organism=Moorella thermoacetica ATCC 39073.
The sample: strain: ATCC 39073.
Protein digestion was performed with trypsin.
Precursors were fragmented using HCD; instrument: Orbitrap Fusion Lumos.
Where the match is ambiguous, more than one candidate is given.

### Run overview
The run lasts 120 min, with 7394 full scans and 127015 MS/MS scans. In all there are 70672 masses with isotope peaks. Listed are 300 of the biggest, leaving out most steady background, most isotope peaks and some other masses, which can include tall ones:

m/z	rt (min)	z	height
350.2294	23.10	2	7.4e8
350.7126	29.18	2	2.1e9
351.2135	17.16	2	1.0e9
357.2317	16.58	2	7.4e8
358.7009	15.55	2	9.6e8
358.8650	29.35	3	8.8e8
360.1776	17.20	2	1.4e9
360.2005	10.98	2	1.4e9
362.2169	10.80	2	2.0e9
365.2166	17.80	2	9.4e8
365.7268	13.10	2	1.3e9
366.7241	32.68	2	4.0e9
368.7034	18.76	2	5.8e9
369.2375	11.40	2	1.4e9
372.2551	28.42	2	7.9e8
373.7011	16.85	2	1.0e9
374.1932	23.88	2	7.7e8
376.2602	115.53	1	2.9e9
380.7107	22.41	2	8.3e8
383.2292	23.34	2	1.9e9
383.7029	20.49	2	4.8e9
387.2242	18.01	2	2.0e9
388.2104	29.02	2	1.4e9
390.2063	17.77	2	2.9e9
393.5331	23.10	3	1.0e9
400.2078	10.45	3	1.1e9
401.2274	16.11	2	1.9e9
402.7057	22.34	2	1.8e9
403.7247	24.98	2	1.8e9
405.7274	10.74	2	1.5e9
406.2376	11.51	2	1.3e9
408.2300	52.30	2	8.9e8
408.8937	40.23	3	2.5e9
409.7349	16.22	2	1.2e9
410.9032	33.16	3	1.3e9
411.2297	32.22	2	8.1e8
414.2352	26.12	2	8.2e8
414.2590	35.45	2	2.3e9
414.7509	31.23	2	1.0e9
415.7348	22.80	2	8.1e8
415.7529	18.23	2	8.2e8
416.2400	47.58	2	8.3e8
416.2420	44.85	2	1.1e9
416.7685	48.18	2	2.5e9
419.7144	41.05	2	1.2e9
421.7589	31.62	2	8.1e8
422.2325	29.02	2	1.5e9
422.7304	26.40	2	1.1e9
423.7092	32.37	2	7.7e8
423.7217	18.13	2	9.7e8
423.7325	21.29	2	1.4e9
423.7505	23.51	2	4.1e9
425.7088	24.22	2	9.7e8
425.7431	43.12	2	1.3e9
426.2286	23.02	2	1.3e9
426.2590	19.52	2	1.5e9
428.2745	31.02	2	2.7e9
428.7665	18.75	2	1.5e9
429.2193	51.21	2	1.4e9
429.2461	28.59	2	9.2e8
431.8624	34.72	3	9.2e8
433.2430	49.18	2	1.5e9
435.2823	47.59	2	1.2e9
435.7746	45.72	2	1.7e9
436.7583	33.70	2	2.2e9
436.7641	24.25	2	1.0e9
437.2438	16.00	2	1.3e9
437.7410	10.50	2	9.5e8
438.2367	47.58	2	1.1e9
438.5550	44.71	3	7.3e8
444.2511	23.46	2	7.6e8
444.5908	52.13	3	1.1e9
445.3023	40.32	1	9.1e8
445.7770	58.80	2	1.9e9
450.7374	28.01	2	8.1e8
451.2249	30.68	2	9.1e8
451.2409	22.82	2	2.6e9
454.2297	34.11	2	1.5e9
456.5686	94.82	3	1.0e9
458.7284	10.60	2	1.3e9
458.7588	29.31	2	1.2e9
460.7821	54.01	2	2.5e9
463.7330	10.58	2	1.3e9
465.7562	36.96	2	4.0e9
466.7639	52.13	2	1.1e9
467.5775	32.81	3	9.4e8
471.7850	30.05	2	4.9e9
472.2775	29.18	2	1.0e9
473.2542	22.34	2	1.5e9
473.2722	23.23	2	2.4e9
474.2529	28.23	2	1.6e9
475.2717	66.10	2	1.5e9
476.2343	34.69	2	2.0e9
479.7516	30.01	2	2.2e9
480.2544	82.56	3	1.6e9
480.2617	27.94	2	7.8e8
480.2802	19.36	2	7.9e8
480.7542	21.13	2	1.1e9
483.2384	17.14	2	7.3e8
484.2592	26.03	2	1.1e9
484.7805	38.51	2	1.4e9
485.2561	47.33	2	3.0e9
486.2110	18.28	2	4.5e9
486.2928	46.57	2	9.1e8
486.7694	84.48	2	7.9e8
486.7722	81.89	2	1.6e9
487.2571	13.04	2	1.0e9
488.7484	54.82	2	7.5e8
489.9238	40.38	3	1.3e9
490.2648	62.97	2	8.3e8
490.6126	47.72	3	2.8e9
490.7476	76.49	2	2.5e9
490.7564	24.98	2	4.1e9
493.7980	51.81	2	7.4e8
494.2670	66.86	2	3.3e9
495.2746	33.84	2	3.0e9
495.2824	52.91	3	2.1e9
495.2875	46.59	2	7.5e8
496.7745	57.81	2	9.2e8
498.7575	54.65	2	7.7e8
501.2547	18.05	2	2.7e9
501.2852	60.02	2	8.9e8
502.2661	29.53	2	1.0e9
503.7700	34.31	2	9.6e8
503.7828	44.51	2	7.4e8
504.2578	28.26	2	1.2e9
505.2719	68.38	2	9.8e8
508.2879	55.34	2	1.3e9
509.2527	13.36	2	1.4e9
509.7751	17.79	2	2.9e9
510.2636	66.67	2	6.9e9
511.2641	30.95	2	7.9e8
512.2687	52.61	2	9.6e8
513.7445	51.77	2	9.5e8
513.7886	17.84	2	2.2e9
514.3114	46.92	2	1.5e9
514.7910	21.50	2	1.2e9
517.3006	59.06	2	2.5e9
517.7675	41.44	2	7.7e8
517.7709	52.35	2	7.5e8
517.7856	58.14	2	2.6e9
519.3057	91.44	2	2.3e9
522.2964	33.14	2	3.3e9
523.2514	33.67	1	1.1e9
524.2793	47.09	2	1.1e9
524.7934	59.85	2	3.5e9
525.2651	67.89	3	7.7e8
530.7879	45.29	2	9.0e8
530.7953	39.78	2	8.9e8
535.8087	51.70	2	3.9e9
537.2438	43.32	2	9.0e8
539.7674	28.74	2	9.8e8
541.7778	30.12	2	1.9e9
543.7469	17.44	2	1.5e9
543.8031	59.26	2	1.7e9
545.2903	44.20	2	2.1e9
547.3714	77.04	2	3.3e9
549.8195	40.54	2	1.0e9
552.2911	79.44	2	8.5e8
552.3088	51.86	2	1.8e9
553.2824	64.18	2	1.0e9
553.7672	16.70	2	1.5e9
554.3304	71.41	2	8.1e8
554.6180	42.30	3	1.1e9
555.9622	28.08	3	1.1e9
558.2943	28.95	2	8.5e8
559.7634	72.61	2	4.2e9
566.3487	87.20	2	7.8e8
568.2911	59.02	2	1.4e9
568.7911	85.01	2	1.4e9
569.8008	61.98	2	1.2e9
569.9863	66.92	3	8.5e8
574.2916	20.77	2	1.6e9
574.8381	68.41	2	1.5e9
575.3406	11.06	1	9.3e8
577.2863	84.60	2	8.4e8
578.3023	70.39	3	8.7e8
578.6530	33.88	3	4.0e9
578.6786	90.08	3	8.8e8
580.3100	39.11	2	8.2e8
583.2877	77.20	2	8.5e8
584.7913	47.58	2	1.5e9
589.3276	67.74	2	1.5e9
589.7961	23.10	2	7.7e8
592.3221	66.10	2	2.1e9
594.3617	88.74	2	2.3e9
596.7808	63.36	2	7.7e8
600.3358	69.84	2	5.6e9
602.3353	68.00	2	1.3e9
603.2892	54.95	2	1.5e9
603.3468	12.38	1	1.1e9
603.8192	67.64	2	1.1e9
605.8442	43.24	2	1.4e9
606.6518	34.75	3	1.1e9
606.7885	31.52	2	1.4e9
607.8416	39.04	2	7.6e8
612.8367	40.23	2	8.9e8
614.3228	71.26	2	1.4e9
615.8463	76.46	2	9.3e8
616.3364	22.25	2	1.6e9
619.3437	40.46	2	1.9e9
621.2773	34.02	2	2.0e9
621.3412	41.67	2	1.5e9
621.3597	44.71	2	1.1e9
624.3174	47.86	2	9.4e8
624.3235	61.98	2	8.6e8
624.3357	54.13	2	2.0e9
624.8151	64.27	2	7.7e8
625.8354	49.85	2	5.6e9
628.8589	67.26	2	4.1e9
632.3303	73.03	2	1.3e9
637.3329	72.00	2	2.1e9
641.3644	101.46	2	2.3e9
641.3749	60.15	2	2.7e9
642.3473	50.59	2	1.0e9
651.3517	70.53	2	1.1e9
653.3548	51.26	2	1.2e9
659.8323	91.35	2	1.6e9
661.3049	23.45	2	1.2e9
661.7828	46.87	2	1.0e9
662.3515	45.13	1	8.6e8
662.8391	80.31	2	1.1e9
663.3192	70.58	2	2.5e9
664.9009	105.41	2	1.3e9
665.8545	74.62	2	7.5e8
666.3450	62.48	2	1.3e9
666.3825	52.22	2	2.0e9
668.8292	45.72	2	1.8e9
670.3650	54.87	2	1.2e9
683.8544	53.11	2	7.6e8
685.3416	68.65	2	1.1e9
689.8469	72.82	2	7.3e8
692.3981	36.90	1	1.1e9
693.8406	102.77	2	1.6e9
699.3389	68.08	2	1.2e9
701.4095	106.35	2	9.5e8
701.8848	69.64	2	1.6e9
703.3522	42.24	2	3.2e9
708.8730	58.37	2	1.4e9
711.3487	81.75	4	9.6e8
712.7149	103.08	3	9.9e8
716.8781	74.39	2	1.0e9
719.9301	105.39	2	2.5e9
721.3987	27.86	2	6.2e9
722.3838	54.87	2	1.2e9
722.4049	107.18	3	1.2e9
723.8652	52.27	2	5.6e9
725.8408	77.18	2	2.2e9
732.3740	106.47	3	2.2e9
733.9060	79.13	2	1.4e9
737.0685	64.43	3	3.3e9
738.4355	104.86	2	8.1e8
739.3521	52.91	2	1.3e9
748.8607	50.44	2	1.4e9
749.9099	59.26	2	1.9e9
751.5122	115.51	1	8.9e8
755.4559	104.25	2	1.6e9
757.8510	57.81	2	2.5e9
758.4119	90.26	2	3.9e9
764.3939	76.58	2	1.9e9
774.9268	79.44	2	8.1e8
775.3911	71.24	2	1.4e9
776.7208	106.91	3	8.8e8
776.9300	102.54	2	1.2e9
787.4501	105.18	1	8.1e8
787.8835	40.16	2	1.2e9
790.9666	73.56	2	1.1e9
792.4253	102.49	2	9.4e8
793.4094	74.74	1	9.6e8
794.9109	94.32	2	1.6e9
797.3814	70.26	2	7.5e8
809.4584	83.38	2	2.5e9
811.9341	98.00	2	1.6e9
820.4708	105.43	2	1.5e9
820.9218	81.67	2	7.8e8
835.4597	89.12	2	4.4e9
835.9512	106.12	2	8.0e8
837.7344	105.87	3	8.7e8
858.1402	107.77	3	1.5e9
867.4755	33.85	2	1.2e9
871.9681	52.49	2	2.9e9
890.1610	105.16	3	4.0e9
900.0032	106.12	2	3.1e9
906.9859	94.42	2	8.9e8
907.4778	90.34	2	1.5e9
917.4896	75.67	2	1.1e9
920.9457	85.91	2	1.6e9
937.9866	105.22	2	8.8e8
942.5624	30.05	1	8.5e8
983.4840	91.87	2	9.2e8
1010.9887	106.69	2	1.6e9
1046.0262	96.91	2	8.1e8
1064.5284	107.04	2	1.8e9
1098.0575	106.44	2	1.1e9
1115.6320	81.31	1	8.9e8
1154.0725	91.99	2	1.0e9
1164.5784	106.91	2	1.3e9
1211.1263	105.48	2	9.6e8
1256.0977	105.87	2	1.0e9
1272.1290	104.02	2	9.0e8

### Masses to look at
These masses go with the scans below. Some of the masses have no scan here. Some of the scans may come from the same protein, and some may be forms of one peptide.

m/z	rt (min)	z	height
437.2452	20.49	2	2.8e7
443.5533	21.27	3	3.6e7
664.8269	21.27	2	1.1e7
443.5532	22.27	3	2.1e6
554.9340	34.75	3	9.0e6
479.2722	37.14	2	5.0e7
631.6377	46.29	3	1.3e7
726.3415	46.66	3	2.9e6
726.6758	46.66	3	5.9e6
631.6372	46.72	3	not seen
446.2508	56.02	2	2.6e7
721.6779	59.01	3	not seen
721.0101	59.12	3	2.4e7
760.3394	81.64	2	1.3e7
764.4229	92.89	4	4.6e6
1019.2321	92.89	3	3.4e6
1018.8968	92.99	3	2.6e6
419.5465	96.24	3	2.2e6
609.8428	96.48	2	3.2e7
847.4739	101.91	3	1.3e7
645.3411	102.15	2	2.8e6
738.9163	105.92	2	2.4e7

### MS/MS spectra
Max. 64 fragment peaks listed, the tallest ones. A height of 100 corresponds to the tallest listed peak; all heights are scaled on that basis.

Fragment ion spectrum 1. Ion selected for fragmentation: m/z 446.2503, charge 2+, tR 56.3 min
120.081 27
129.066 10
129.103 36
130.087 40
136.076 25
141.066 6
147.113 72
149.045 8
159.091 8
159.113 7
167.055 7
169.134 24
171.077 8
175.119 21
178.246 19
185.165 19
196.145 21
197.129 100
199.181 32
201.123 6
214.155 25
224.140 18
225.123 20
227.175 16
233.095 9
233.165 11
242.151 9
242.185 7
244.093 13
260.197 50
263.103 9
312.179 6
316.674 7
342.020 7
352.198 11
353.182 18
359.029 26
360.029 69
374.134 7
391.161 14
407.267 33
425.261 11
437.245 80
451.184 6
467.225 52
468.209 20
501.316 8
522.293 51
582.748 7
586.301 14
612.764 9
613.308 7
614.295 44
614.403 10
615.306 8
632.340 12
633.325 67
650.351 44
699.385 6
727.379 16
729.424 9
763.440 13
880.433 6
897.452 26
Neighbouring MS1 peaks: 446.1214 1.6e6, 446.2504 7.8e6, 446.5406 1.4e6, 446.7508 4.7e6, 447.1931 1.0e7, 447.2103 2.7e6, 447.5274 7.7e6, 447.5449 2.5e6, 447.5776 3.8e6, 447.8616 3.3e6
Proposed sequence: QLQDFLK
Assignment confidence: near certain, 99%
Annotated peaks:
mz,ion
437.245,parent-H2O^2
147.113,y1
633.325,y5-NH3
467.225,b4-H2O
522.293,y4
260.197,y2
614.295,b5-H2O
650.351,y5
130.087,y1-NH3
129.103,y1-H2O
407.267,y3
120.081,F immonium
214.155,a2
468.209,b4-NH3
225.123,b2-NH3
224.140,b2-H2O
353.182,b3-NH3
727.379,b6-H2O
391.161,int QDF
763.440,y6
244.093,int QD
632.340,y5-H2O
352.198,b3-H2O
263.103,int DF
242.151,b2
316.674,y5-H2O^2
242.185,y2-H2O

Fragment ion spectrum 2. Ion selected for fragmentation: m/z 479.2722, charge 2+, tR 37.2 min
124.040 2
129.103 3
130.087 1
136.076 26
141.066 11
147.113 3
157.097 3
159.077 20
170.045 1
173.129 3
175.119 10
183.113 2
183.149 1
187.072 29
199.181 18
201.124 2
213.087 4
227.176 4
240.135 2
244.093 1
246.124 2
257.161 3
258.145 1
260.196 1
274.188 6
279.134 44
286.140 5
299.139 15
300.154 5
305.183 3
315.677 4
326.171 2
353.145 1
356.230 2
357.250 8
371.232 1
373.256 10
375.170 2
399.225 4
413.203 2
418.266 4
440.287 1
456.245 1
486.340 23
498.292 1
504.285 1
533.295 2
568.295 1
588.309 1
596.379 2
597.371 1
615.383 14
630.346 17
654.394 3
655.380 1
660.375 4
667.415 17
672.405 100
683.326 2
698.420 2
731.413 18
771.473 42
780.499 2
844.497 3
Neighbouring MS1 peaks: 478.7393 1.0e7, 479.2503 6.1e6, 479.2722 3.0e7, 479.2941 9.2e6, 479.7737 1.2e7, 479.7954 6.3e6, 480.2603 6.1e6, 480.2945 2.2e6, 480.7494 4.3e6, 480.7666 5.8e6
Proposed sequence: GEVGELVVR
Assignment confidence: near certain, 99%
Annotated peaks:
mz,ion
672.405,y6
771.473,y7
187.072,b2
486.340,y4
159.077,a2
615.383,y5
373.256,y3
175.119,y1
274.188,y2
286.140,b3
300.154,int GEL
399.225,int VGEL
157.097,int VG
129.103,int VG-CO
257.161,y2-NH3
654.394,y6-H2O
356.230,y3-NH3
655.380,y6-NH3
597.371,y5-H2O
258.145,a3
Probably co-isolated: IIAGVM[+15.9949]PLK/2 at m/z 479.29, with y1 147.113, b2 227.176, y2 260.196, y3 357.250, y4 504.285, y6 660.375, y7 731.413, y8 844.497

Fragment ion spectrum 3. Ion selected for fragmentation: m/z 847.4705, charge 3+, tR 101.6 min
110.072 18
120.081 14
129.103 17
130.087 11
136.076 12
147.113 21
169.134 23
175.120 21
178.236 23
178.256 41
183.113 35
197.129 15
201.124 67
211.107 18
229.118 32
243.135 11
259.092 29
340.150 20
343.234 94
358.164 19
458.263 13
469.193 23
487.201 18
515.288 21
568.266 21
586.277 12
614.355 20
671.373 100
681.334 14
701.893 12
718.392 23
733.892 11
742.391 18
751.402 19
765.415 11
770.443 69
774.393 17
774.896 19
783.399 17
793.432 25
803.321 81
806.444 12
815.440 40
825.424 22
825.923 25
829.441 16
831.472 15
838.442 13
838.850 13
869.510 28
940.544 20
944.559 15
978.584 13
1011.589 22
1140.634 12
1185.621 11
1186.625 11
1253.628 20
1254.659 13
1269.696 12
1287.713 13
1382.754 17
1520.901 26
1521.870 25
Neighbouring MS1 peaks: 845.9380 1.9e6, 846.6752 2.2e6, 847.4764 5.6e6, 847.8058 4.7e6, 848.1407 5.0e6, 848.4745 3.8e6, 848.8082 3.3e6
Proposed sequence: EVEEVLLAHPAVLEAAVVGVGDPVK
Assignment confidence: near certain, 99%
Annotated peaks:
mz,ion
671.373,y7
343.234,y3
770.443,y8
201.124,a2
229.118,b2
259.092,int EE
869.510,y9
169.134,int PV-CO
469.193,b4-H2O
1011.589,y11
147.113,y1
568.266,b5-H2O
515.288,y5
940.544,y10
614.355,y6
340.150,b3-H2O
358.164,b3
110.072,H immonium
487.201,b4
211.107,b2-H2O
129.103,y1-H2O
1382.754,b13-H2O
197.129,int PV
681.334,b6-H2O
458.263,y4
1287.713,b12
1140.634,y12
1269.696,b12-H2O
586.277,b5
130.087,y1-NH3
243.135,int LE
765.415,b14^2

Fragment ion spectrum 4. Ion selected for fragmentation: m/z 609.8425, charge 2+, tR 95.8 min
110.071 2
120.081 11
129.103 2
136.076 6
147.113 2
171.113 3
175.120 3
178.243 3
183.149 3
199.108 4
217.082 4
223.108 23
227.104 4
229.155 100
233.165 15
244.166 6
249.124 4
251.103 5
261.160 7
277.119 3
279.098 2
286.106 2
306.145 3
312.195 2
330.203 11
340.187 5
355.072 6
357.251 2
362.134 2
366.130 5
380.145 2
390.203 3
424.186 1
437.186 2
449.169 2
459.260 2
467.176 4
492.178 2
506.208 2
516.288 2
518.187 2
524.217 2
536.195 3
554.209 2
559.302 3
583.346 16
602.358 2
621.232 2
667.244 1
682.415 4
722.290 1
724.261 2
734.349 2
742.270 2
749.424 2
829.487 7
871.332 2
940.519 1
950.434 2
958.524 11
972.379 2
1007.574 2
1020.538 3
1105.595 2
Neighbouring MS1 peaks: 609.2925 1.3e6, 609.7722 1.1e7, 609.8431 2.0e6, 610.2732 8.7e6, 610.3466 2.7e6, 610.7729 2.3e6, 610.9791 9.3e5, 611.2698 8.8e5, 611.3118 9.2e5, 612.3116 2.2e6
Proposed sequence: LFEFVPELPK
Assignment confidence: near certain, 99%
Annotated peaks:
mz,ion
583.346,y5
233.165,a2
958.524,y8
120.081,F immonium
829.487,y7
261.160,b2
244.166,y2
340.187,int PEL
682.415,y6
390.203,b3
1105.595,y9
129.103,y1-H2O
357.251,y3
147.113,y1
424.186,int FEF
940.519,y8-H2O

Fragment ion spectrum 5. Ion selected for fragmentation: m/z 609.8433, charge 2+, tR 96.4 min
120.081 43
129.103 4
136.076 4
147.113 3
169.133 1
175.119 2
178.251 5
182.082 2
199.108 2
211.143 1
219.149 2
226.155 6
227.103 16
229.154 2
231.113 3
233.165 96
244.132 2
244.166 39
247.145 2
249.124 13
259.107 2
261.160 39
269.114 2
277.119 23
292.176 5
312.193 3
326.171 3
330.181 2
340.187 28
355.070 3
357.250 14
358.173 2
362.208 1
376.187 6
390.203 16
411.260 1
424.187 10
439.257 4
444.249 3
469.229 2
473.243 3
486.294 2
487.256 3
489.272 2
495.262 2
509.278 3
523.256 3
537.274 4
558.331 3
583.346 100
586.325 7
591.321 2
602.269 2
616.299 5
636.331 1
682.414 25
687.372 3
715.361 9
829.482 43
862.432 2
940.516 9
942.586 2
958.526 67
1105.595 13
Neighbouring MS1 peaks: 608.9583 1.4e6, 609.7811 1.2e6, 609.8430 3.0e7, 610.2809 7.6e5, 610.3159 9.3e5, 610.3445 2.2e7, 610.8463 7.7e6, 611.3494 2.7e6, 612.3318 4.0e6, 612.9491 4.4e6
Same precursor as scan 4. Recurring here: scan 4's y1, y2, y3, y5, y6, y7, y8 and y9.
Proposed sequence: LFEFVPELPK
Assignment confidence: near certain, 99%
Annotated peaks:
mz,ion
583.346,y5
233.165,a2
958.526,y8
829.482,y7
120.081,F immonium
261.160,b2
244.166,y2
340.187,int PEL
682.414,y6
277.119,int FE
227.103,int PE
390.203,b3
357.250,y3
249.124,int FE-CO
1105.595,y9
424.187,int FEF
940.516,y8-H2O
226.155,y2-H2O
376.187,int EFV
292.176,y5^2
129.103,y1-H2O
537.274,b4
439.257,int VPEL
523.256,int FEFV
147.113,y1
473.243,int EFVP
326.171,int VPE
509.278,a4
219.149,int FV-CO
199.108,int PE-CO
358.173,int EFV-H2O
247.145,int FV
486.294,y4
862.432,b7
259.107,int FE-H2O
362.208,a3
211.143,int LP

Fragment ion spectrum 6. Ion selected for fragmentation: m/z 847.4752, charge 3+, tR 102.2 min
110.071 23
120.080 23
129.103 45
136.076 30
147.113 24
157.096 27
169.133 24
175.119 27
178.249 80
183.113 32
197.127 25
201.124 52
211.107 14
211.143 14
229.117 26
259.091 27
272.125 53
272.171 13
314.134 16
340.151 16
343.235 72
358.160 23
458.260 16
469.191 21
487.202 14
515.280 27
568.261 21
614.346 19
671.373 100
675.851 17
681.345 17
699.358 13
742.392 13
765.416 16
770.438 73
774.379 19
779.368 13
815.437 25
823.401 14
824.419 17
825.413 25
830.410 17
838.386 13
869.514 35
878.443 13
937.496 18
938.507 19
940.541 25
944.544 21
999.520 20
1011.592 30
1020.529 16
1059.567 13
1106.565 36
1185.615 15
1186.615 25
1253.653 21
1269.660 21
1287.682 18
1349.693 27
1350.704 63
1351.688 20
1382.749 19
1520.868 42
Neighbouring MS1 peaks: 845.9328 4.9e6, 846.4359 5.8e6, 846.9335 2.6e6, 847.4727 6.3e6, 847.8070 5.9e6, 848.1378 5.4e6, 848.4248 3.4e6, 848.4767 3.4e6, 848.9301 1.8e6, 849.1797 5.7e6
The same precursor as scan 3. Shared peaks include that scan's y4, y5, y6, y7, y8, y9, y10 and y11.
Proposed sequence: EVEEVLLAHPAVLEAAVVGVGDPVK
Assignment confidence: near certain, 99%
Annotated peaks:
mz,ion
671.373,y7
770.438,y8
343.235,y3
272.125,int EAA
201.124,a2
129.103,y1-H2O
1520.868,y16
869.514,y9
1011.592,y11
259.091,int EE
157.096,int VG
515.280,y5
229.117,b2
940.541,y10
197.127,int PV
169.133,int PV-CO
147.113,y1
110.071,H immonium
358.160,b3
1269.660,b12-H2O
568.261,b5-H2O
469.191,b4-H2O
614.346,y6
1382.749,b13-H2O
1287.682,b12
681.345,b6-H2O
458.260,y4
765.416,b14^2
1020.529,b9
340.151,b3-H2O
211.107,b2-H2O
487.202,b4
699.358,b6

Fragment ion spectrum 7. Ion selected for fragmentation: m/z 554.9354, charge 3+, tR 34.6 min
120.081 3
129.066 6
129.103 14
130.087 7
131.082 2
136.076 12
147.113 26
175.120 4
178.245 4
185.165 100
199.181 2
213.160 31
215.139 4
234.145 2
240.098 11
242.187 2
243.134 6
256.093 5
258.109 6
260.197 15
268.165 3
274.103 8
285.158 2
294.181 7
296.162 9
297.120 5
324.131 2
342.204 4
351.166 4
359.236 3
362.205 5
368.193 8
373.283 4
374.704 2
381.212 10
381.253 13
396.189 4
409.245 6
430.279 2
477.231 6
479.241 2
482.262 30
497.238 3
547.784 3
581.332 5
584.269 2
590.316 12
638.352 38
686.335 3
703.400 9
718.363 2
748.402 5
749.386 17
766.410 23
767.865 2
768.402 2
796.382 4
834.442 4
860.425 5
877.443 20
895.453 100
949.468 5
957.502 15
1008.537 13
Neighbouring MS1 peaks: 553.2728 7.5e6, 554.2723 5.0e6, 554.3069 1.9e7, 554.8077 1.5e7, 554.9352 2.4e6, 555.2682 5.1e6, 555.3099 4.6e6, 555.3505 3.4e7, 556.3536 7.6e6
Proposed sequence: AGYYNHPEETAAALR
Assignment confidence: very likely, 85%
Annotated peaks:
mz,ion
957.502,y9
136.076,Y immonium
129.066,b2
796.382,y14^2
175.120,y1
686.335,y12^2
547.784,y10^2
359.236,y3
430.279,y4
767.865,y13^2

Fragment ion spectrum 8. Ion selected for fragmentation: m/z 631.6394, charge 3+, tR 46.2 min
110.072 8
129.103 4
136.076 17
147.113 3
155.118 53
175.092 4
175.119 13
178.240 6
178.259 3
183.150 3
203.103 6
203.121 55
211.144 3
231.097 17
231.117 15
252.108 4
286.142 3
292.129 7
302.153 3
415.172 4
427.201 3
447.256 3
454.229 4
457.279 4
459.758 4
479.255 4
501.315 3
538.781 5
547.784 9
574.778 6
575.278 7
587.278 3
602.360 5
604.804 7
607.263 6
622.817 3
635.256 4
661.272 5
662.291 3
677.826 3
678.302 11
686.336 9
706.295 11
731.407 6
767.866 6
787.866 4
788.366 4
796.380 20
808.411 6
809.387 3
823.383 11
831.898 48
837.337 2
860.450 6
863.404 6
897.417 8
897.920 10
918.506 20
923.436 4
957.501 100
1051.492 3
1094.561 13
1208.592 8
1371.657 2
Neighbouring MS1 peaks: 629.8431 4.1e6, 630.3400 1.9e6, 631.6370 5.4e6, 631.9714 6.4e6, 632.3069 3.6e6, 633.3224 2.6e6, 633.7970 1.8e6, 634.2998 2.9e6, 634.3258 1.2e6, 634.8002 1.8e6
Relative to scan 7, the neutral mass is about 230.11 Da heavier. The peaks in common include that scan's y1, y9, y10^2, y12^2, y13^2 and y14^2.
Proposed sequence: VMAGYYNHPEETAAALR
Assignment confidence: near certain, 99%
Annotated peaks:
mz,ion
957.501,y9
203.121,a2
831.898,y15^2
796.380,y14^2
231.097,int ET
136.076,Y immonium
231.117,b2
175.119,y1
1094.561,y10
823.383,y15-NH3^2
897.920,y16^2 isotope
686.336,y12^2
547.784,y10^2
110.072,H immonium
897.417,y16^2
1208.592,y11
604.804,y11^2
292.129,int AGY
731.407,y7
767.866,y13^2
203.103,int ET-CO
860.450,y8
602.360,y6
538.781,y10-H2O^2
415.172,int YNH
252.108,int NH
788.366,y14-NH3^2 isotope
787.866,y14-NH3^2
479.255,y9^2
302.153,b3
501.315,y5
677.826,y12-NH3^2
1371.657,y12

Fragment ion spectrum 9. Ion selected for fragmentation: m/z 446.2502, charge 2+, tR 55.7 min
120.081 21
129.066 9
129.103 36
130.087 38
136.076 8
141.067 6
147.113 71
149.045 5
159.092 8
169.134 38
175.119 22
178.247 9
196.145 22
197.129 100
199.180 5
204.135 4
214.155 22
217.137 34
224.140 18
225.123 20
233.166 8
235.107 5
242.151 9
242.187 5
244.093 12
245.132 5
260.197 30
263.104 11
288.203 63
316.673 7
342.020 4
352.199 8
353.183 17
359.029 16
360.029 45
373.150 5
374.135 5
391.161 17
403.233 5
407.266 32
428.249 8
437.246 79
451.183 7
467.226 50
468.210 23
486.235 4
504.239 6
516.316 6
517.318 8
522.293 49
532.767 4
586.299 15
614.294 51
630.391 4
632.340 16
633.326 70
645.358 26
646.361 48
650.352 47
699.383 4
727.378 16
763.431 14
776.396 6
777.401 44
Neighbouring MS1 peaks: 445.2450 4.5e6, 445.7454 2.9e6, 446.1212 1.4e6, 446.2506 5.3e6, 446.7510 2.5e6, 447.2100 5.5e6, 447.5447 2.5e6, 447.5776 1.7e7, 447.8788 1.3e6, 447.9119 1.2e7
The same precursor as scan 1. Shared peaks include that scan's b2, y1, y2, y3, y4, y5 and y6.
Proposed sequence: QLQDFLK
Assignment confidence: near certain, 99%
Annotated peaks:
mz,ion
437.246,parent-H2O^2
147.113,y1
633.326,y5-NH3
614.294,b5-H2O
467.226,b4-H2O
522.293,y4
650.352,y5
130.087,y1-NH3
129.103,y1-H2O
407.266,y3
260.197,y2
468.210,b4-NH3
214.155,a2
120.081,F immonium
225.123,b2-NH3
224.140,b2-H2O
353.183,b3-NH3
391.161,int QDF
632.340,y5-H2O
727.378,b6-H2O
763.431,y6
244.093,int QD
263.104,int DF
242.151,b2
352.199,b3-H2O
316.673,y5-H2O^2
235.107,int DF-CO
242.187,y2-H2O
Probably co-isolated: IMELDIR/2 at m/z 445.25, with y1 175.119, b2 245.132, y2 288.203, y3 403.233, y4 516.316, y5 645.358, y6 776.396

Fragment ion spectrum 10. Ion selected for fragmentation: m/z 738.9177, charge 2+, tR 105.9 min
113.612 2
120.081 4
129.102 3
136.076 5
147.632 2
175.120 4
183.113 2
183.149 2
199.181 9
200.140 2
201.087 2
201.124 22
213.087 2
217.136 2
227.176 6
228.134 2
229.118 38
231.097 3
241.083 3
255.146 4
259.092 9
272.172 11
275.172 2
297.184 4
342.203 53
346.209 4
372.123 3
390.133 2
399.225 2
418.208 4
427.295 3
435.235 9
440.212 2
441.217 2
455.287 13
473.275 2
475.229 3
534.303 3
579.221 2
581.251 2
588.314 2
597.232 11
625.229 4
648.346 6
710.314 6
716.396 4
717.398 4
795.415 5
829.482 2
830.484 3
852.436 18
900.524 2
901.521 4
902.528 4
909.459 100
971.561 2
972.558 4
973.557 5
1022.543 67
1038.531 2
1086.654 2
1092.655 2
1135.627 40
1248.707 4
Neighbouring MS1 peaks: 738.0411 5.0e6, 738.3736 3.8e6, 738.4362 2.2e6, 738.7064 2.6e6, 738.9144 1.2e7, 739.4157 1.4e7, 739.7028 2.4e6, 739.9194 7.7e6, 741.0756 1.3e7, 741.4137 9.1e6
Proposed sequence: DLIILGGFNVYPR
Assignment confidence: near certain, 99%
Annotated peaks:
mz,ion
909.459,y8
1022.543,y9
342.203,b3
1135.627,y10
229.118,b2
201.124,a2
852.436,y7
455.287,b4
272.172,y2
199.181,int LI-CO
435.235,y3
227.176,int LI
648.346,y5
795.415,y6
136.076,Y immonium
175.120,y1
1248.707,y11
120.081,F immonium
255.146,y2-NH3
418.208,y3-NH3
534.303,y4
427.295,a4
228.134,int LGG
829.482,b8
Probably co-isolated: EEMLAAIAEAVAAGK/2 at m/z 737.38, with b2 259.092, y3 275.172, y4 346.209, b3 390.133, y8 716.396

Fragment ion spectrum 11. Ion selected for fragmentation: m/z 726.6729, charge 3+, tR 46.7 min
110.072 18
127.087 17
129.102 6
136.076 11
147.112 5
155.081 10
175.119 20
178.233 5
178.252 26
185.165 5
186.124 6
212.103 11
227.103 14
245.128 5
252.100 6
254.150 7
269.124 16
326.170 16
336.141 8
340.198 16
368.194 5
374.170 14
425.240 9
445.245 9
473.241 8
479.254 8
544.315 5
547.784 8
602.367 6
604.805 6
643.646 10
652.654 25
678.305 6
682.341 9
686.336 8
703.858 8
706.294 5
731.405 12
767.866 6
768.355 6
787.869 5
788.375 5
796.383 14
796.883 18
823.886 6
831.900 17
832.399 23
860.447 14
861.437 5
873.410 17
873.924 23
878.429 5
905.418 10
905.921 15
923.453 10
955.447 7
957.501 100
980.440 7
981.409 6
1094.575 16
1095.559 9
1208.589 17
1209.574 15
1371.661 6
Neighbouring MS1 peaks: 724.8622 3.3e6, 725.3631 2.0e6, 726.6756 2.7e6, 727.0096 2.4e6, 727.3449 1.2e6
Proposed sequence: GPNVM[+15.9949]AGYYNHPEETAAALR as its M+1 isotope
Assignment confidence: near certain, 99%
Annotated peaks:
mz,ion
957.501,y9
832.399,y15^2 isotope
175.119,y1
110.072,H immonium
796.883,y14^2 isotope
831.900,y15^2
127.087,a2
340.198,a4
269.124,b3
905.921,y16^2 isotope
796.383,y14^2
860.447,y8
227.103,int PE
731.405,y7
212.103,int PN
136.076,Y immonium
905.418,y16^2
155.081,b2
479.254,y9^2
547.784,y10^2
686.336,y12^2
1371.661,y12
604.805,y11^2
767.866,y13^2
602.367,y6
252.100,b3-NH3
788.375,y14-NH3^2 isotope
368.194,b4
787.869,y14-NH3^2

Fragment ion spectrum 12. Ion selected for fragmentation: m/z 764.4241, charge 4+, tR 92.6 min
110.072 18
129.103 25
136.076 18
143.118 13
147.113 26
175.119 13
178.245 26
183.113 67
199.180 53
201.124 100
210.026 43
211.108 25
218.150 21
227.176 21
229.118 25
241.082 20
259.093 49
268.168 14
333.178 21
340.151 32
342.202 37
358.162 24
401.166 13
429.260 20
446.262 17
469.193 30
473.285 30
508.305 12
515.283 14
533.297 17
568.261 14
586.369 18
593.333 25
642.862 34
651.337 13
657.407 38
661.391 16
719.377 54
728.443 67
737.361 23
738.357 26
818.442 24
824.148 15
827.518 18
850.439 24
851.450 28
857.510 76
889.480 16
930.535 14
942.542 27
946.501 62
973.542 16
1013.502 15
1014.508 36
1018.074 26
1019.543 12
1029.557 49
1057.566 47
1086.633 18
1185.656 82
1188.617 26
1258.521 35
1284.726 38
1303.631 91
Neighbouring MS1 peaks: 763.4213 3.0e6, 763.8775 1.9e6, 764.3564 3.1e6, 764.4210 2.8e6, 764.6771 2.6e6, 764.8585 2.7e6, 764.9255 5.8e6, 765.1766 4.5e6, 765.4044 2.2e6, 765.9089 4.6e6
Compared with scan 6, the neutral mass is about 514.26 Da heavier. Recurring here: that scan's b2, b3 and y1. Moved by the same mass: that scan's y3 to 857.510 (y8 here), y5 to 1029.557 (y10 here), y7 to 1185.656 (y12 here), y8 to 1284.726 (y13 here).
Proposed sequence: EVEEVLLAHPAVLEAAVVGVGDPVKGETVK
Assignment confidence: very likely, 90%
Annotated peaks:
mz,ion
201.124,a2
1185.656,y12
857.510,y8
1029.557,y10
1284.726,y13
642.862,y13^2
340.151,b3-H2O
469.193,b4-H2O
1018.074,y21^2
1188.617,b11
147.113,y1
129.103,y1-H2O
229.118,b2
593.333,y12^2
211.108,b2-H2O
358.162,b3
429.260,y8^2
110.072,H immonium
533.297,y5
661.391,y6
568.261,b5-H2O
515.283,y10^2
268.168,int PAV
Probably co-isolated: LIDMDDVAAIAVQR/2 at m/z 765.40, with y1 175.119, b2 227.176, b3 342.202, y4 473.285, y5 586.369, y6 657.407, y7 728.443, y9 942.542, y10 1057.566, y12 1303.631

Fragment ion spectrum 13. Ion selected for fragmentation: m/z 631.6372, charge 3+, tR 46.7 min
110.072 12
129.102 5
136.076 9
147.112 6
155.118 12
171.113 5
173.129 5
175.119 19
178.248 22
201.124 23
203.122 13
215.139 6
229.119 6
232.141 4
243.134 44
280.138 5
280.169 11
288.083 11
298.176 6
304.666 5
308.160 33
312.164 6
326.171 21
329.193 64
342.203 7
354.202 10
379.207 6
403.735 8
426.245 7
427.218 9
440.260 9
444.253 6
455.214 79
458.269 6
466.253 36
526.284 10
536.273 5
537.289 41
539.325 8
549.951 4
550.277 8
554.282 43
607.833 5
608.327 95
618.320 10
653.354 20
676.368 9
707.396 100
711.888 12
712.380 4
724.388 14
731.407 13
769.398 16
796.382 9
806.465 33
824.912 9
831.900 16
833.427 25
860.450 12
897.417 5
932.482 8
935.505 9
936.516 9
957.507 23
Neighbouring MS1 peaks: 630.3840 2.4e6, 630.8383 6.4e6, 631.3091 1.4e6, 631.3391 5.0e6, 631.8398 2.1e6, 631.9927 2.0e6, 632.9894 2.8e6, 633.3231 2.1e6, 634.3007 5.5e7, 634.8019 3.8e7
The same precursor as scan 8. The peaks in common include scan 8's y1, y7, y8, y9, y14^2, y15^2 and y16^2.
Proposed sequence: VMAGYYNHPEETAAALR
Assignment confidence: very likely, 90%
Annotated peaks:
mz,ion
957.507,y9
175.119,y1
831.900,y15^2
731.407,y7
203.122,a2
110.072,H immonium
860.450,y8
796.382,y14^2
136.076,Y immonium
897.417,y16^2

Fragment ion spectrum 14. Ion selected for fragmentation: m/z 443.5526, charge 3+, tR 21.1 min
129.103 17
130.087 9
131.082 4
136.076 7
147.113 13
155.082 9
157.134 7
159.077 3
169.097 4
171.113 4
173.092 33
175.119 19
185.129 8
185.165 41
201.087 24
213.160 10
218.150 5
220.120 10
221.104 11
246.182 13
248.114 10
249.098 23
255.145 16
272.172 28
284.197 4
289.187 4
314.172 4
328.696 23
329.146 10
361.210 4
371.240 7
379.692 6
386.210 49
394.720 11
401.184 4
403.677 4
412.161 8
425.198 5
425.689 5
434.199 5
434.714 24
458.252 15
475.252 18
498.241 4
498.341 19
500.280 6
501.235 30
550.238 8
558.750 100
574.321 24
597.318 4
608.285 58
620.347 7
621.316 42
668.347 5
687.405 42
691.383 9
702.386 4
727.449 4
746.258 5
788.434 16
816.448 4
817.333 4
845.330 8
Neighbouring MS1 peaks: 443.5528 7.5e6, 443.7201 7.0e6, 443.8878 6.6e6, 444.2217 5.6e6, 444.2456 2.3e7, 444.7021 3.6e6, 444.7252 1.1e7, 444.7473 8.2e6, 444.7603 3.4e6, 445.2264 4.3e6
Proposed sequence: LVDDDDREVPR
Assignment confidence: near certain, 99%
Annotated peaks:
mz,ion
558.750,y9^2
608.285,y10^2
386.210,y6^2
185.165,a2
501.235,y8^2
272.172,y2
434.714,y7-H2O^2
328.696,y5^2
175.119,y1
255.145,y2-NH3
213.160,b2
550.238,y9-NH3^2
371.240,y3
500.280,y4
Probably co-isolated: AELVNDVK/2 at m/z 444.25, with y1 147.113, b2 201.087, y2 246.182, b3 314.172, y3 361.210, y4 475.252, y5 574.321, y6 687.405, y7 816.448

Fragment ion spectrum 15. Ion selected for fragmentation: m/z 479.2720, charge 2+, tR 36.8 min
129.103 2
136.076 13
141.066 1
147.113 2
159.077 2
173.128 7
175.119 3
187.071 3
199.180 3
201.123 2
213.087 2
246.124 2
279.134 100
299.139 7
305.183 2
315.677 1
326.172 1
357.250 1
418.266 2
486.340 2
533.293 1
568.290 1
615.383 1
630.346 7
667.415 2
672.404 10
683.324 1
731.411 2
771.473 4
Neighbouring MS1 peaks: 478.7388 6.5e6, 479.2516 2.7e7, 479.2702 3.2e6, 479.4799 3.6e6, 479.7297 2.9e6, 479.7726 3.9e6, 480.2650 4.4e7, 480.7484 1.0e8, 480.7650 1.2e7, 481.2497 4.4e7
Same precursor as scan 2 and at about the same time. Shared peaks include scan 2's b2, y1, y4, y5, y6 and y7.
Proposed sequence: GEVGELVVR
Assignment confidence: very likely, 90%
Annotated peaks:
mz,ion
672.404,y6
771.473,y7
187.071,b2
175.119,y1
159.077,a2
486.340,y4
615.383,y5
Probably co-isolated: YYPDLSAK/2 at m/z 478.74, with y1 147.113, y3 305.183, y4 418.266, y5 533.293, y6 630.346

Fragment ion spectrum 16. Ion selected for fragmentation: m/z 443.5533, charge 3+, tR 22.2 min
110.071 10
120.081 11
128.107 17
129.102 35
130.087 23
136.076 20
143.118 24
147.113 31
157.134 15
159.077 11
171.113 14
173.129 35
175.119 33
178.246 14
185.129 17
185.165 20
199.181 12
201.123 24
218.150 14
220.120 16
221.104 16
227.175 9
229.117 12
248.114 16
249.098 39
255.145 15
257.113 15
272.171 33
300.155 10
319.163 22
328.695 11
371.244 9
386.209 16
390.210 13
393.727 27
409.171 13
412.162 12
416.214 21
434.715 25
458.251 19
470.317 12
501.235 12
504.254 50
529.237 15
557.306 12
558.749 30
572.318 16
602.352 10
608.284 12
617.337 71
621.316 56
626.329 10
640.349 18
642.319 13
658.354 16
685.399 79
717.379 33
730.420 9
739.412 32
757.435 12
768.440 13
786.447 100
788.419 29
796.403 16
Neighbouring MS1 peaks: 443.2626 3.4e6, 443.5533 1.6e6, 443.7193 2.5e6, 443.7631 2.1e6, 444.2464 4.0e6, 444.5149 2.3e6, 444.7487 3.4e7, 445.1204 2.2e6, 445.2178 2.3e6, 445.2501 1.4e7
Same precursor as scan 14. The peaks in common include that scan's y1, y2, y3, y5^2, y6^2, y8^2, y9^2 and y10^2.
Proposed sequence: LVDDDDREVPR
Assignment confidence: near certain, 99%
Annotated peaks:
mz,ion
272.171,y2
175.119,y1
558.749,y9^2
434.715,y7-H2O^2
185.165,a2
386.209,y6^2
255.145,y2-NH3
608.284,y10^2
501.235,y8^2
328.695,y5^2
371.244,y3

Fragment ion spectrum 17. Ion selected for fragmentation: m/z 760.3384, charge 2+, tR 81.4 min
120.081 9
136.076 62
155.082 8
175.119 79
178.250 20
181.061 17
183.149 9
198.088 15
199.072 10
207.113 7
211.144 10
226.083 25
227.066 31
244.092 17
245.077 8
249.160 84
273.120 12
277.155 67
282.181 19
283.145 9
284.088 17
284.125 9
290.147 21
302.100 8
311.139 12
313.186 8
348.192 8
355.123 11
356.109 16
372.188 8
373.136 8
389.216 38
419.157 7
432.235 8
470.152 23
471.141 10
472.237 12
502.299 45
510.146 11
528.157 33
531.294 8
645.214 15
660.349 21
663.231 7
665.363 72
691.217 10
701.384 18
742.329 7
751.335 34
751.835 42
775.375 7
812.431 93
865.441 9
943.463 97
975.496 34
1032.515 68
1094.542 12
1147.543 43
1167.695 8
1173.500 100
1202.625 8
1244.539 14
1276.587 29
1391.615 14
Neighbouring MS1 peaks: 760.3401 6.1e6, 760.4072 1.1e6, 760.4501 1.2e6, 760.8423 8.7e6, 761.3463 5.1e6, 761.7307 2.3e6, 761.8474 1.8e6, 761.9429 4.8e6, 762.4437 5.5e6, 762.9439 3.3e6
Proposed sequence: QDEDGYFYIVDR
Assignment confidence: near certain, 99%
Annotated peaks:
mz,ion
812.431,y6
249.160,int YI-CO
175.119,y1
665.363,y5
1032.515,y8
277.155,int YI
136.076,Y immonium
502.299,y4
1147.543,y9
751.835,parent-H2O^2 isotope
389.216,y3
751.335,parent-H2O^2
975.496,y7
528.157,b5-NH3
227.066,b2-NH3
1276.587,y10
226.083,b2-H2O
470.152,b4-H2O
290.147,y2
244.092,b2
284.088,int EDG-H2O
356.109,b3-NH3
1391.615,y11
273.120,y2-NH3
311.139,int YF
355.123,b3-H2O
691.217,b6-NH3
471.141,b4-NH3
120.081,F immonium
283.145,int YF-CO
302.100,int EDG
373.136,b3
245.077,int DE
372.188,y3-NH3

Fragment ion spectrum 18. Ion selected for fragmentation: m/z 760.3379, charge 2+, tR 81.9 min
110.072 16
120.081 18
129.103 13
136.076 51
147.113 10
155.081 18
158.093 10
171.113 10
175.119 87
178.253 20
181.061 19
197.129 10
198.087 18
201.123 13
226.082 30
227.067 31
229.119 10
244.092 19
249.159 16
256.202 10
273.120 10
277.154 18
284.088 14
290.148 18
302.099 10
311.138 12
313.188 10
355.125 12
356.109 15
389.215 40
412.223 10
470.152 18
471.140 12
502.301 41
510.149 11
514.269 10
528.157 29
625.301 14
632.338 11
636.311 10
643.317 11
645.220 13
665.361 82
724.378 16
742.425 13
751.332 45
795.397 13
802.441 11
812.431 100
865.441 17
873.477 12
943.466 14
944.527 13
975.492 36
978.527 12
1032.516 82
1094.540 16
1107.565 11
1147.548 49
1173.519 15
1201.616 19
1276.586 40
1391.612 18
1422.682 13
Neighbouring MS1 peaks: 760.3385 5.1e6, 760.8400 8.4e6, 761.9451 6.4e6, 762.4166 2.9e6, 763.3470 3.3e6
The same precursor as scan 17 and at about the same time. The peaks in common include scan 17's y4, y5, y6, y7, y8, y9, y10 and y11.
Proposed sequence: QDEDGYFYIVDR
Assignment confidence: near certain, 99%
Annotated peaks:
mz,ion
812.431,y6
175.119,y1
665.361,y5
1032.516,y8
136.076,Y immonium
1147.548,y9
751.332,parent-H2O^2
502.301,y4
389.215,y3
1276.586,y10
975.492,y7
227.067,b2-NH3
226.082,b2-H2O
528.157,b5-NH3
244.092,b2
277.154,int YI
1391.612,y11
120.081,F immonium
290.148,y2
470.152,b4-H2O
249.159,int YI-CO
356.109,b3-NH3
284.088,int EDG-H2O
795.397,y6-NH3
355.125,b3-H2O
311.138,int YF
471.140,b4-NH3
273.120,y2-NH3
158.093,y1-NH3
302.099,int EDG

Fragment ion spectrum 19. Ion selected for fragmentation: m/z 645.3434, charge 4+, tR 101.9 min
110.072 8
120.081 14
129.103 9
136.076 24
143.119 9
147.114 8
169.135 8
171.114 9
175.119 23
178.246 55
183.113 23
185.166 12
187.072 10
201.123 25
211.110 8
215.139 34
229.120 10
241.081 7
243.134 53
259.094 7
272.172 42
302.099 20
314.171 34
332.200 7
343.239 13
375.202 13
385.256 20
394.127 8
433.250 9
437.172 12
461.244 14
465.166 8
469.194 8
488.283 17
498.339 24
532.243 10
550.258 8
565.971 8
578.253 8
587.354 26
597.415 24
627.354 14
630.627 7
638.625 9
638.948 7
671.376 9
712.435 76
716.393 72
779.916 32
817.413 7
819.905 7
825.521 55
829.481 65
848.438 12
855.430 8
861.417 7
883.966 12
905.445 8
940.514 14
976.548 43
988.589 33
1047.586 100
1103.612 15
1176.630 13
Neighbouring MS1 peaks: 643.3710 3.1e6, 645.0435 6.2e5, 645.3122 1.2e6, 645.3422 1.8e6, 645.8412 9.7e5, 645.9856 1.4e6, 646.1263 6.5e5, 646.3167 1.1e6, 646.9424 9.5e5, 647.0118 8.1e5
Proposed sequence: EVEEVLLAHPAVLEAAVVGVGDPVK with a potassium ion in place of a proton (+37.956 Da) (unlocalised)
Assignment confidence: toss-up, 40%
Annotated peaks:
mz,ion
779.916,y16^2
201.123,a2
627.354,y19^3
940.514,y19^2
343.239,y3
883.966,y18^2
848.438,y17^2
229.120,b2
671.376,y7
129.103,y1-H2O
211.110,b2-H2O
110.072,H immonium
855.430,b16^2
565.971,y17^3
147.114,y1
469.194,b4-H2O
819.905,b15^2

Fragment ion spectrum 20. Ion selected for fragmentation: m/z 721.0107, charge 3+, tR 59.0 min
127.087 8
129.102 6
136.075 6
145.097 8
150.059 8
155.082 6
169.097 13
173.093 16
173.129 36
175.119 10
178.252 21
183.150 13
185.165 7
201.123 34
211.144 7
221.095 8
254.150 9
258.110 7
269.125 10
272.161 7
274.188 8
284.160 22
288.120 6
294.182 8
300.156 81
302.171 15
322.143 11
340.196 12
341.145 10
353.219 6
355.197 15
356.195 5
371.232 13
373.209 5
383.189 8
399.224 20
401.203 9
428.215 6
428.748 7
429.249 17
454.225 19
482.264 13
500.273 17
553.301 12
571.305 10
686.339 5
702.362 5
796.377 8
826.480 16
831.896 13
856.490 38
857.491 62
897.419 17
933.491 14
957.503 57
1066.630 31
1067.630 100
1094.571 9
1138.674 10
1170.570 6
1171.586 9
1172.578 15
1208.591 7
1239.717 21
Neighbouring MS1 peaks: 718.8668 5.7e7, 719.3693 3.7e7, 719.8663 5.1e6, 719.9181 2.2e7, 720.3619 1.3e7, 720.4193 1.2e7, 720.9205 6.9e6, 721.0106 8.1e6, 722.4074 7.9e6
Compared with scan 8, this peptide measures about 268.11 Da heavier. The peaks in common include that scan's y1, y9, y10, y11, y12^2, y14^2, y15^2 and y16^2.
Proposed sequence: GPNVMAGYYNHPEETAAALR
Assignment confidence: near certain, 99%
Annotated peaks:
mz,ion
957.503,y9
897.419,y16^2
831.896,y15^2
269.125,b3
175.119,y1
1094.571,y10
796.377,y14^2
127.087,a2
1208.591,y11
136.075,Y immonium
155.082,b2
686.339,y12^2
Probably co-isolated: TVTAPLPGTVVEVR/2 at m/z 719.92, with b2 201.123, y2 274.188, b3 302.171, b4 373.209, y8 856.490, y10 1066.630

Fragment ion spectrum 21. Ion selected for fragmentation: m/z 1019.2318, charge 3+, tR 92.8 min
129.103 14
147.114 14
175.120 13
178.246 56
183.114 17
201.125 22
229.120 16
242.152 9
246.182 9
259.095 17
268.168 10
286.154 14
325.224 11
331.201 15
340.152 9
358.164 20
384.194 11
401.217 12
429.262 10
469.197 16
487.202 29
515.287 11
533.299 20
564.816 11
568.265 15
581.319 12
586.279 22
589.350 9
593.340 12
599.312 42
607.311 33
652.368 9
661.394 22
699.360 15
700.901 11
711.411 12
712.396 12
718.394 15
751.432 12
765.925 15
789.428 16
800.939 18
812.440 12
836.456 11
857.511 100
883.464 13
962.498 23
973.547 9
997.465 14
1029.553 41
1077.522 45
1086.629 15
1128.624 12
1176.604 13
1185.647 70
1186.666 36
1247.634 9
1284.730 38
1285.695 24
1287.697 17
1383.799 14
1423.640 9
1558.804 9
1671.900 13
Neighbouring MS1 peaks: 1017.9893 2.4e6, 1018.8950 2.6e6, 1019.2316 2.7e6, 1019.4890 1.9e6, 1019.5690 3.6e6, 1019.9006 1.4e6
Proposed sequence: EVEEVLLAHPAVLEAAVVGVGDPVKGETVK as its M+1 isotope
Assignment confidence: near certain, 99%
Annotated peaks:
mz,ion
857.511,y8
1185.647,y12
1029.553,y10
1284.730,y13
487.202,b4
661.394,y6
201.125,a2
586.279,b5
358.164,b3
533.299,y5
800.939,b15^2
259.095,int EE
1287.697,b12
229.120,b2
469.197,b4-H2O
699.360,b6
568.265,b5-H2O
331.201,y6^2
1086.629,y22^2
1383.799,y14
129.103,y1-H2O
147.114,y1
1671.900,b16
883.464,b8
1128.624,y11
812.440,b7
593.340,y12^2
564.816,y11^2
700.901,b13^2
515.287,y10^2
836.456,b16^2
325.224,int PVK
429.262,y8^2
268.168,int PAV
242.152,int AAV
340.152,b3-H2O
246.182,y2

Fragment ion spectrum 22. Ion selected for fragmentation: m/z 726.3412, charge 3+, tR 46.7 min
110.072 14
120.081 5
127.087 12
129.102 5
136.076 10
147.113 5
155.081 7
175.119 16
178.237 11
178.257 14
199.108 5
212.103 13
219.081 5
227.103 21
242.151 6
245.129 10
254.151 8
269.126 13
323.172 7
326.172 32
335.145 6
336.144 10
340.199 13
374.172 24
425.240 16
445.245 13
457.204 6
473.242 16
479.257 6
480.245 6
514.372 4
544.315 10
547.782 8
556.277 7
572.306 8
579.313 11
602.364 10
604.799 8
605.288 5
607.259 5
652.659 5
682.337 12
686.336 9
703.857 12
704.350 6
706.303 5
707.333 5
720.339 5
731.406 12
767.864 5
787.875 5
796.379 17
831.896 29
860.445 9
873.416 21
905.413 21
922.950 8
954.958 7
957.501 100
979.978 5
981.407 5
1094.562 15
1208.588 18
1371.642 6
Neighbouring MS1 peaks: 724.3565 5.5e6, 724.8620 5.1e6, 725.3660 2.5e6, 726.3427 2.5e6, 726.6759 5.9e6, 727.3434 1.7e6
Against scan 20, the neutral mass is about 15.99 Da heavier. The peaks in common include scan 20's b3, y1, y9, y10, y11, y12^2, y14^2 and y15^2. Moved by the same mass, divided by the ion's charge: scan 20's y16^2 to 905.413.
Proposed sequence: GPNVM[+15.9949]AGYYNHPEETAAALR
Assignment confidence: near certain, 99%
Annotated peaks:
mz,ion
957.501,y9
831.896,y15^2
905.413,y16^2
873.416,y16-CH4SO^2
227.103,int PE
1208.588,y11
796.379,y14^2
175.119,y1
1094.562,y10
110.072,H immonium
269.126,b3
212.103,int PN
127.087,a2
731.406,y7
602.364,y6
136.076,Y immonium
860.445,y8
686.336,y12^2
547.782,y10^2
922.950,y17-CH4SO^2
604.799,y11^2
155.081,b2
954.958,y17^2
479.257,y9^2
1371.642,y12
787.875,y14-NH3^2
767.864,y13^2
219.081,int M[+15.9949]A
199.108,int PE-CO
707.333,y19^3
720.339,parent-H2O^3

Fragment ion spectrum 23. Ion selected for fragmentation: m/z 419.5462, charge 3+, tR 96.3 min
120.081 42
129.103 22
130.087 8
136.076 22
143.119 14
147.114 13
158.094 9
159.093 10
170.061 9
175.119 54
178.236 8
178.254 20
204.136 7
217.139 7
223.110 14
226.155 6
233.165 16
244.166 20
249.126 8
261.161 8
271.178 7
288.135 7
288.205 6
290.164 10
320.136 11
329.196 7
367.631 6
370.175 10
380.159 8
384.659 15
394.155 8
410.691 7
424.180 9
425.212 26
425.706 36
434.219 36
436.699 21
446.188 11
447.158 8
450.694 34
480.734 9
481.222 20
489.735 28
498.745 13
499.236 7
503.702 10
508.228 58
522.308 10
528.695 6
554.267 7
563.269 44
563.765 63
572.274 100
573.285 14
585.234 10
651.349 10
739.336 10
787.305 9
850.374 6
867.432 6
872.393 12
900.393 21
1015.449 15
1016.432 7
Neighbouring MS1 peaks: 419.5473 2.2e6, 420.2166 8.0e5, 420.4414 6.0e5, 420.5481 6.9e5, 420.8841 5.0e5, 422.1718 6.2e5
Compared with scan 5, the neutral mass is about 37.94 Da heavier. Shared peaks include scan 5's b2, y1 and y2. Shifted by that mass: that scan's b7 to 900.393, y7 to 867.432.
Proposed sequence: LFEFVPELPK and a calcium ion in place of two protons (+37.947 Da), position not fixed by the fragments
Assignment confidence: very likely, 90%
Annotated peaks:
mz,ion
572.274,y9^2
563.765,y9-NH3^2
563.269,y9-H2O^2
120.081,F immonium
434.219,y7^2
425.706,y7-NH3^2
489.735,y8-H2O^2
425.212,y7-H2O^2
129.103,y1-H2O
900.393,b7
244.166,y2
233.165,a2
498.745,y8^2
147.114,y1
872.393,a7
130.087,y1-NH3
261.161,b2
226.155,y2-H2O
867.432,y7

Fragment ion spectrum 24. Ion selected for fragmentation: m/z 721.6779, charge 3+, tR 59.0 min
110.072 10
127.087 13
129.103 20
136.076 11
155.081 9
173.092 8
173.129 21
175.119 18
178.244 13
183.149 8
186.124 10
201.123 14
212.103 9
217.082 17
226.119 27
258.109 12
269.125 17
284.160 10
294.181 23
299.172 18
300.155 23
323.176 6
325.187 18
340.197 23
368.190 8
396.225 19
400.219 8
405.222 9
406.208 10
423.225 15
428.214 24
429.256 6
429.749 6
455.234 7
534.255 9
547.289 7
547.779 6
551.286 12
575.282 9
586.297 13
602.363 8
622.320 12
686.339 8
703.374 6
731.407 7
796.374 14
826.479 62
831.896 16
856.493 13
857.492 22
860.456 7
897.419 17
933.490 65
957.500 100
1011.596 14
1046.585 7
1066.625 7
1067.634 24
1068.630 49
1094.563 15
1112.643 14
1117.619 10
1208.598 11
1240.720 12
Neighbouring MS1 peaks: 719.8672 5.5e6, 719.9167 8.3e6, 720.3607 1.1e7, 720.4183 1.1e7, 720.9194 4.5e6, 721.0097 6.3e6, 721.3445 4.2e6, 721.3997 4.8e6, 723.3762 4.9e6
Proposed sequence: GPNVMAGYYNHPEETAAALR as its M+2 isotope
Assignment confidence: near certain, 99%
Annotated peaks:
mz,ion
957.500,y9
340.197,a4
175.119,y1
897.419,y16^2
269.125,b3
831.896,y15^2
1094.563,y10
796.374,y14^2
127.087,a2
136.076,Y immonium
1208.598,y11
110.072,H immonium
155.081,b2
602.363,y6
686.339,y12^2
368.190,b4
860.456,y8
731.407,y7
547.779,y10^2

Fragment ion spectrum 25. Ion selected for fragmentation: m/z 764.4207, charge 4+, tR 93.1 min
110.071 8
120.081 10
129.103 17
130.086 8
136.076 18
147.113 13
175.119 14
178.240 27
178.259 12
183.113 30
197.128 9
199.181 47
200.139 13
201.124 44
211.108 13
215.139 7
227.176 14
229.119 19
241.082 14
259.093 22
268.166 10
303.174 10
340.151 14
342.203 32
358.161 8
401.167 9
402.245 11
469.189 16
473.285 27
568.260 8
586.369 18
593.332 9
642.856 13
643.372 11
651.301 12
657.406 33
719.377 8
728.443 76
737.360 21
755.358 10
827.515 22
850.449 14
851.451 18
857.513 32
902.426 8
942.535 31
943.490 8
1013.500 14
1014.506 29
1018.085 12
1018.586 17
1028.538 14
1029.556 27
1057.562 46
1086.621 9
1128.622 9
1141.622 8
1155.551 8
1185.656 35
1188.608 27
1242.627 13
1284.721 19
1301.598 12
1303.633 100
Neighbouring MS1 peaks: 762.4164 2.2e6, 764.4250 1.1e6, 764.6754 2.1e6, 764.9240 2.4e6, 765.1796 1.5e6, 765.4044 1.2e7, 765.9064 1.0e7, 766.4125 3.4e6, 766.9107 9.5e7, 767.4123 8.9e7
The same precursor as scan 12. Shared peaks include that scan's y1, y8, y10, y12, y12^2, y13, y13^2 and y21^2.
Proposed sequence: EVEEVLLAHPAVLEAAVVGVGDPVKGETVK
Assignment confidence: very likely, 90%
Annotated peaks:
mz,ion
201.124,a2
1185.656,y12
857.513,y8
1188.608,b11
1029.556,y10
229.119,b2
1284.721,y13
129.103,y1-H2O
1018.586,y21^2 isotope
469.189,b4-H2O
340.151,b3-H2O
642.856,y13^2
211.108,b2-H2O
147.113,y1
1018.085,y21^2
643.372,y6-H2O
268.166,int PAV
593.332,y12^2
1086.621,y22^2
1128.622,y11
568.260,b5-H2O
110.071,H immonium
358.161,b3
130.086,y1-NH3
Probably co-isolated: LIDMDDVAAIAVQR/2 at m/z 765.40, with y1 175.119, b2 227.176, b3 342.203, y3 402.245, y4 473.285, y5 586.369, y6 657.406, y7 728.443, y8 827.515, y9 942.535, y10 1057.562, y12 1303.633

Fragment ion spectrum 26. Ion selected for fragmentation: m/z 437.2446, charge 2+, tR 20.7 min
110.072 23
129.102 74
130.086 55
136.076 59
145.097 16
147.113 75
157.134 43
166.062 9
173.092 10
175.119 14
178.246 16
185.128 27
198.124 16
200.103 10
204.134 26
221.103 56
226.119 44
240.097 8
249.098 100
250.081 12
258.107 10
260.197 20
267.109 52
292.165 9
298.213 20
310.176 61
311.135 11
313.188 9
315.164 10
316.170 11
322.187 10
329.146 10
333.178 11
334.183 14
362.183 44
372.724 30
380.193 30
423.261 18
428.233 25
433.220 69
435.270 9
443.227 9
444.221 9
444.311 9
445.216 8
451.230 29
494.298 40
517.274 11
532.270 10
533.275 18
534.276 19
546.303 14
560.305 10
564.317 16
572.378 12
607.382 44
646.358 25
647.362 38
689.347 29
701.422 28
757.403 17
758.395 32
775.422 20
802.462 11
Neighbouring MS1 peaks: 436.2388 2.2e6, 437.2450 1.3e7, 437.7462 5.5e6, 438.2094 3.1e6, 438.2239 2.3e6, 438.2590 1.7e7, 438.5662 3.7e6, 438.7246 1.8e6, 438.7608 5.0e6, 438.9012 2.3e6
Proposed sequence: EHLALYK
Assignment confidence: near certain, 99%
Annotated peaks:
mz,ion
249.098,b2-H2O
147.113,y1
129.102,y1-H2O
433.220,b4-H2O
310.176,y2
136.076,Y immonium
130.086,y1-NH3
267.109,b2
362.183,b3-H2O
607.382,y5
226.119,b4^2
157.134,int LA-CO
494.298,y4
380.193,b3
372.724,y6^2
451.230,b4
185.128,int LA
110.072,H immonium
298.213,int LAL
423.261,y3
564.317,b5
546.303,b5-H2O
322.187,int HLA
292.165,y2-H2O
435.270,int HLAL

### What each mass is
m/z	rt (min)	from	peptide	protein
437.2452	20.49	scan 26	EHLALYK	AMP-dependent synthetase and ligase (Q2RL56)
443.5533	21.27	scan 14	LVDDDDREVPR	AMP-dependent synthetase and ligase (Q2RL56)
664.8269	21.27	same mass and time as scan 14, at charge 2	LVDDDDREVPR	AMP-dependent synthetase and ligase (Q2RL56)
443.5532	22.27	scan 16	LVDDDDREVPR	AMP-dependent synthetase and ligase (Q2RL56)
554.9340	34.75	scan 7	AGYYNHPEETAAALR	AMP-dependent synthetase and ligase (Q2RL56)
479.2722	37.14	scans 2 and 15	GEVGELVVR	AMP-dependent synthetase and ligase (Q2RL56)
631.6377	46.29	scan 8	VMAGYYNHPEETAAALR	AMP-dependent synthetase and ligase (Q2RL56)
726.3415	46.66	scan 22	GPNVM[+15.9949]AGYYNHPEETAAALR	AMP-dependent synthetase and ligase (Q2RL56)
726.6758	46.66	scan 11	GPNVM[+15.9949]AGYYNHPEETAAALR as its M+1 isotope	AMP-dependent synthetase and ligase (Q2RL56)
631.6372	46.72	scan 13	VMAGYYNHPEETAAALR	AMP-dependent synthetase and ligase (Q2RL56)
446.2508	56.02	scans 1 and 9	QLQDFLK	AMP-dependent synthetase and ligase (Q2RL56)
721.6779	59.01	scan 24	GPNVMAGYYNHPEETAAALR as its M+2 isotope	AMP-dependent synthetase and ligase (Q2RL56)
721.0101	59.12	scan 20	GPNVMAGYYNHPEETAAALR	AMP-dependent synthetase and ligase (Q2RL56)
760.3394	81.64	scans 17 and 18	QDEDGYFYIVDR	AMP-dependent synthetase and ligase (Q2RL56)
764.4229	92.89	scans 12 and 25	EVEEVLLAHPAVLEAAVVGVGDPVKGETVK	AMP-dependent synthetase and ligase (Q2RL56)
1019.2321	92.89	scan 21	EVEEVLLAHPAVLEAAVVGVGDPVKGETVK as its M+1 isotope	AMP-dependent synthetase and ligase (Q2RL56)
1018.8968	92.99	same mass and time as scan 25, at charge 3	EVEEVLLAHPAVLEAAVVGVGDPVKGETVK	AMP-dependent synthetase and ligase (Q2RL56)
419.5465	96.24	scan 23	LFEFVPELPK plus a calcium ion in place of two protons (+37.947 Da), site not determined	AMP-dependent synthetase and ligase (Q2RL56)
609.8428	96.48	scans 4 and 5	LFEFVPELPK	AMP-dependent synthetase and ligase (Q2RL56)
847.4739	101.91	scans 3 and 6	EVEEVLLAHPAVLEAAVVGVGDPVK	AMP-dependent synthetase and ligase (Q2RL56)
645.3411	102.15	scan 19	EVEEVLLAHPAVLEAAVVGVGDPVK with a potassium ion in place of a proton (+37.956 Da); the site is not settled (only a guess)	AMP-dependent synthetase and ligase (Q2RL56), if the peptide is right
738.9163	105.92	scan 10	DLIILGGFNVYPR	AMP-dependent synthetase and ligase (Q2RL56)

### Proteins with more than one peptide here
- Scans 1, 2, 3, 4, 5, 6, 7, 8, 9, 10, 11, 12, 13, 14, 15, 16, 17, 18, 20, 21, 22, 23, 24, 25 and 26: 12 peptides of AMP-dependent synthetase and ligase (Moth_0503, Q2RL56). These scans cover residues 330-369, 381-392, 395-437, 452-465 and 469-478 of its 492 residues. Scan 19 may belong here too.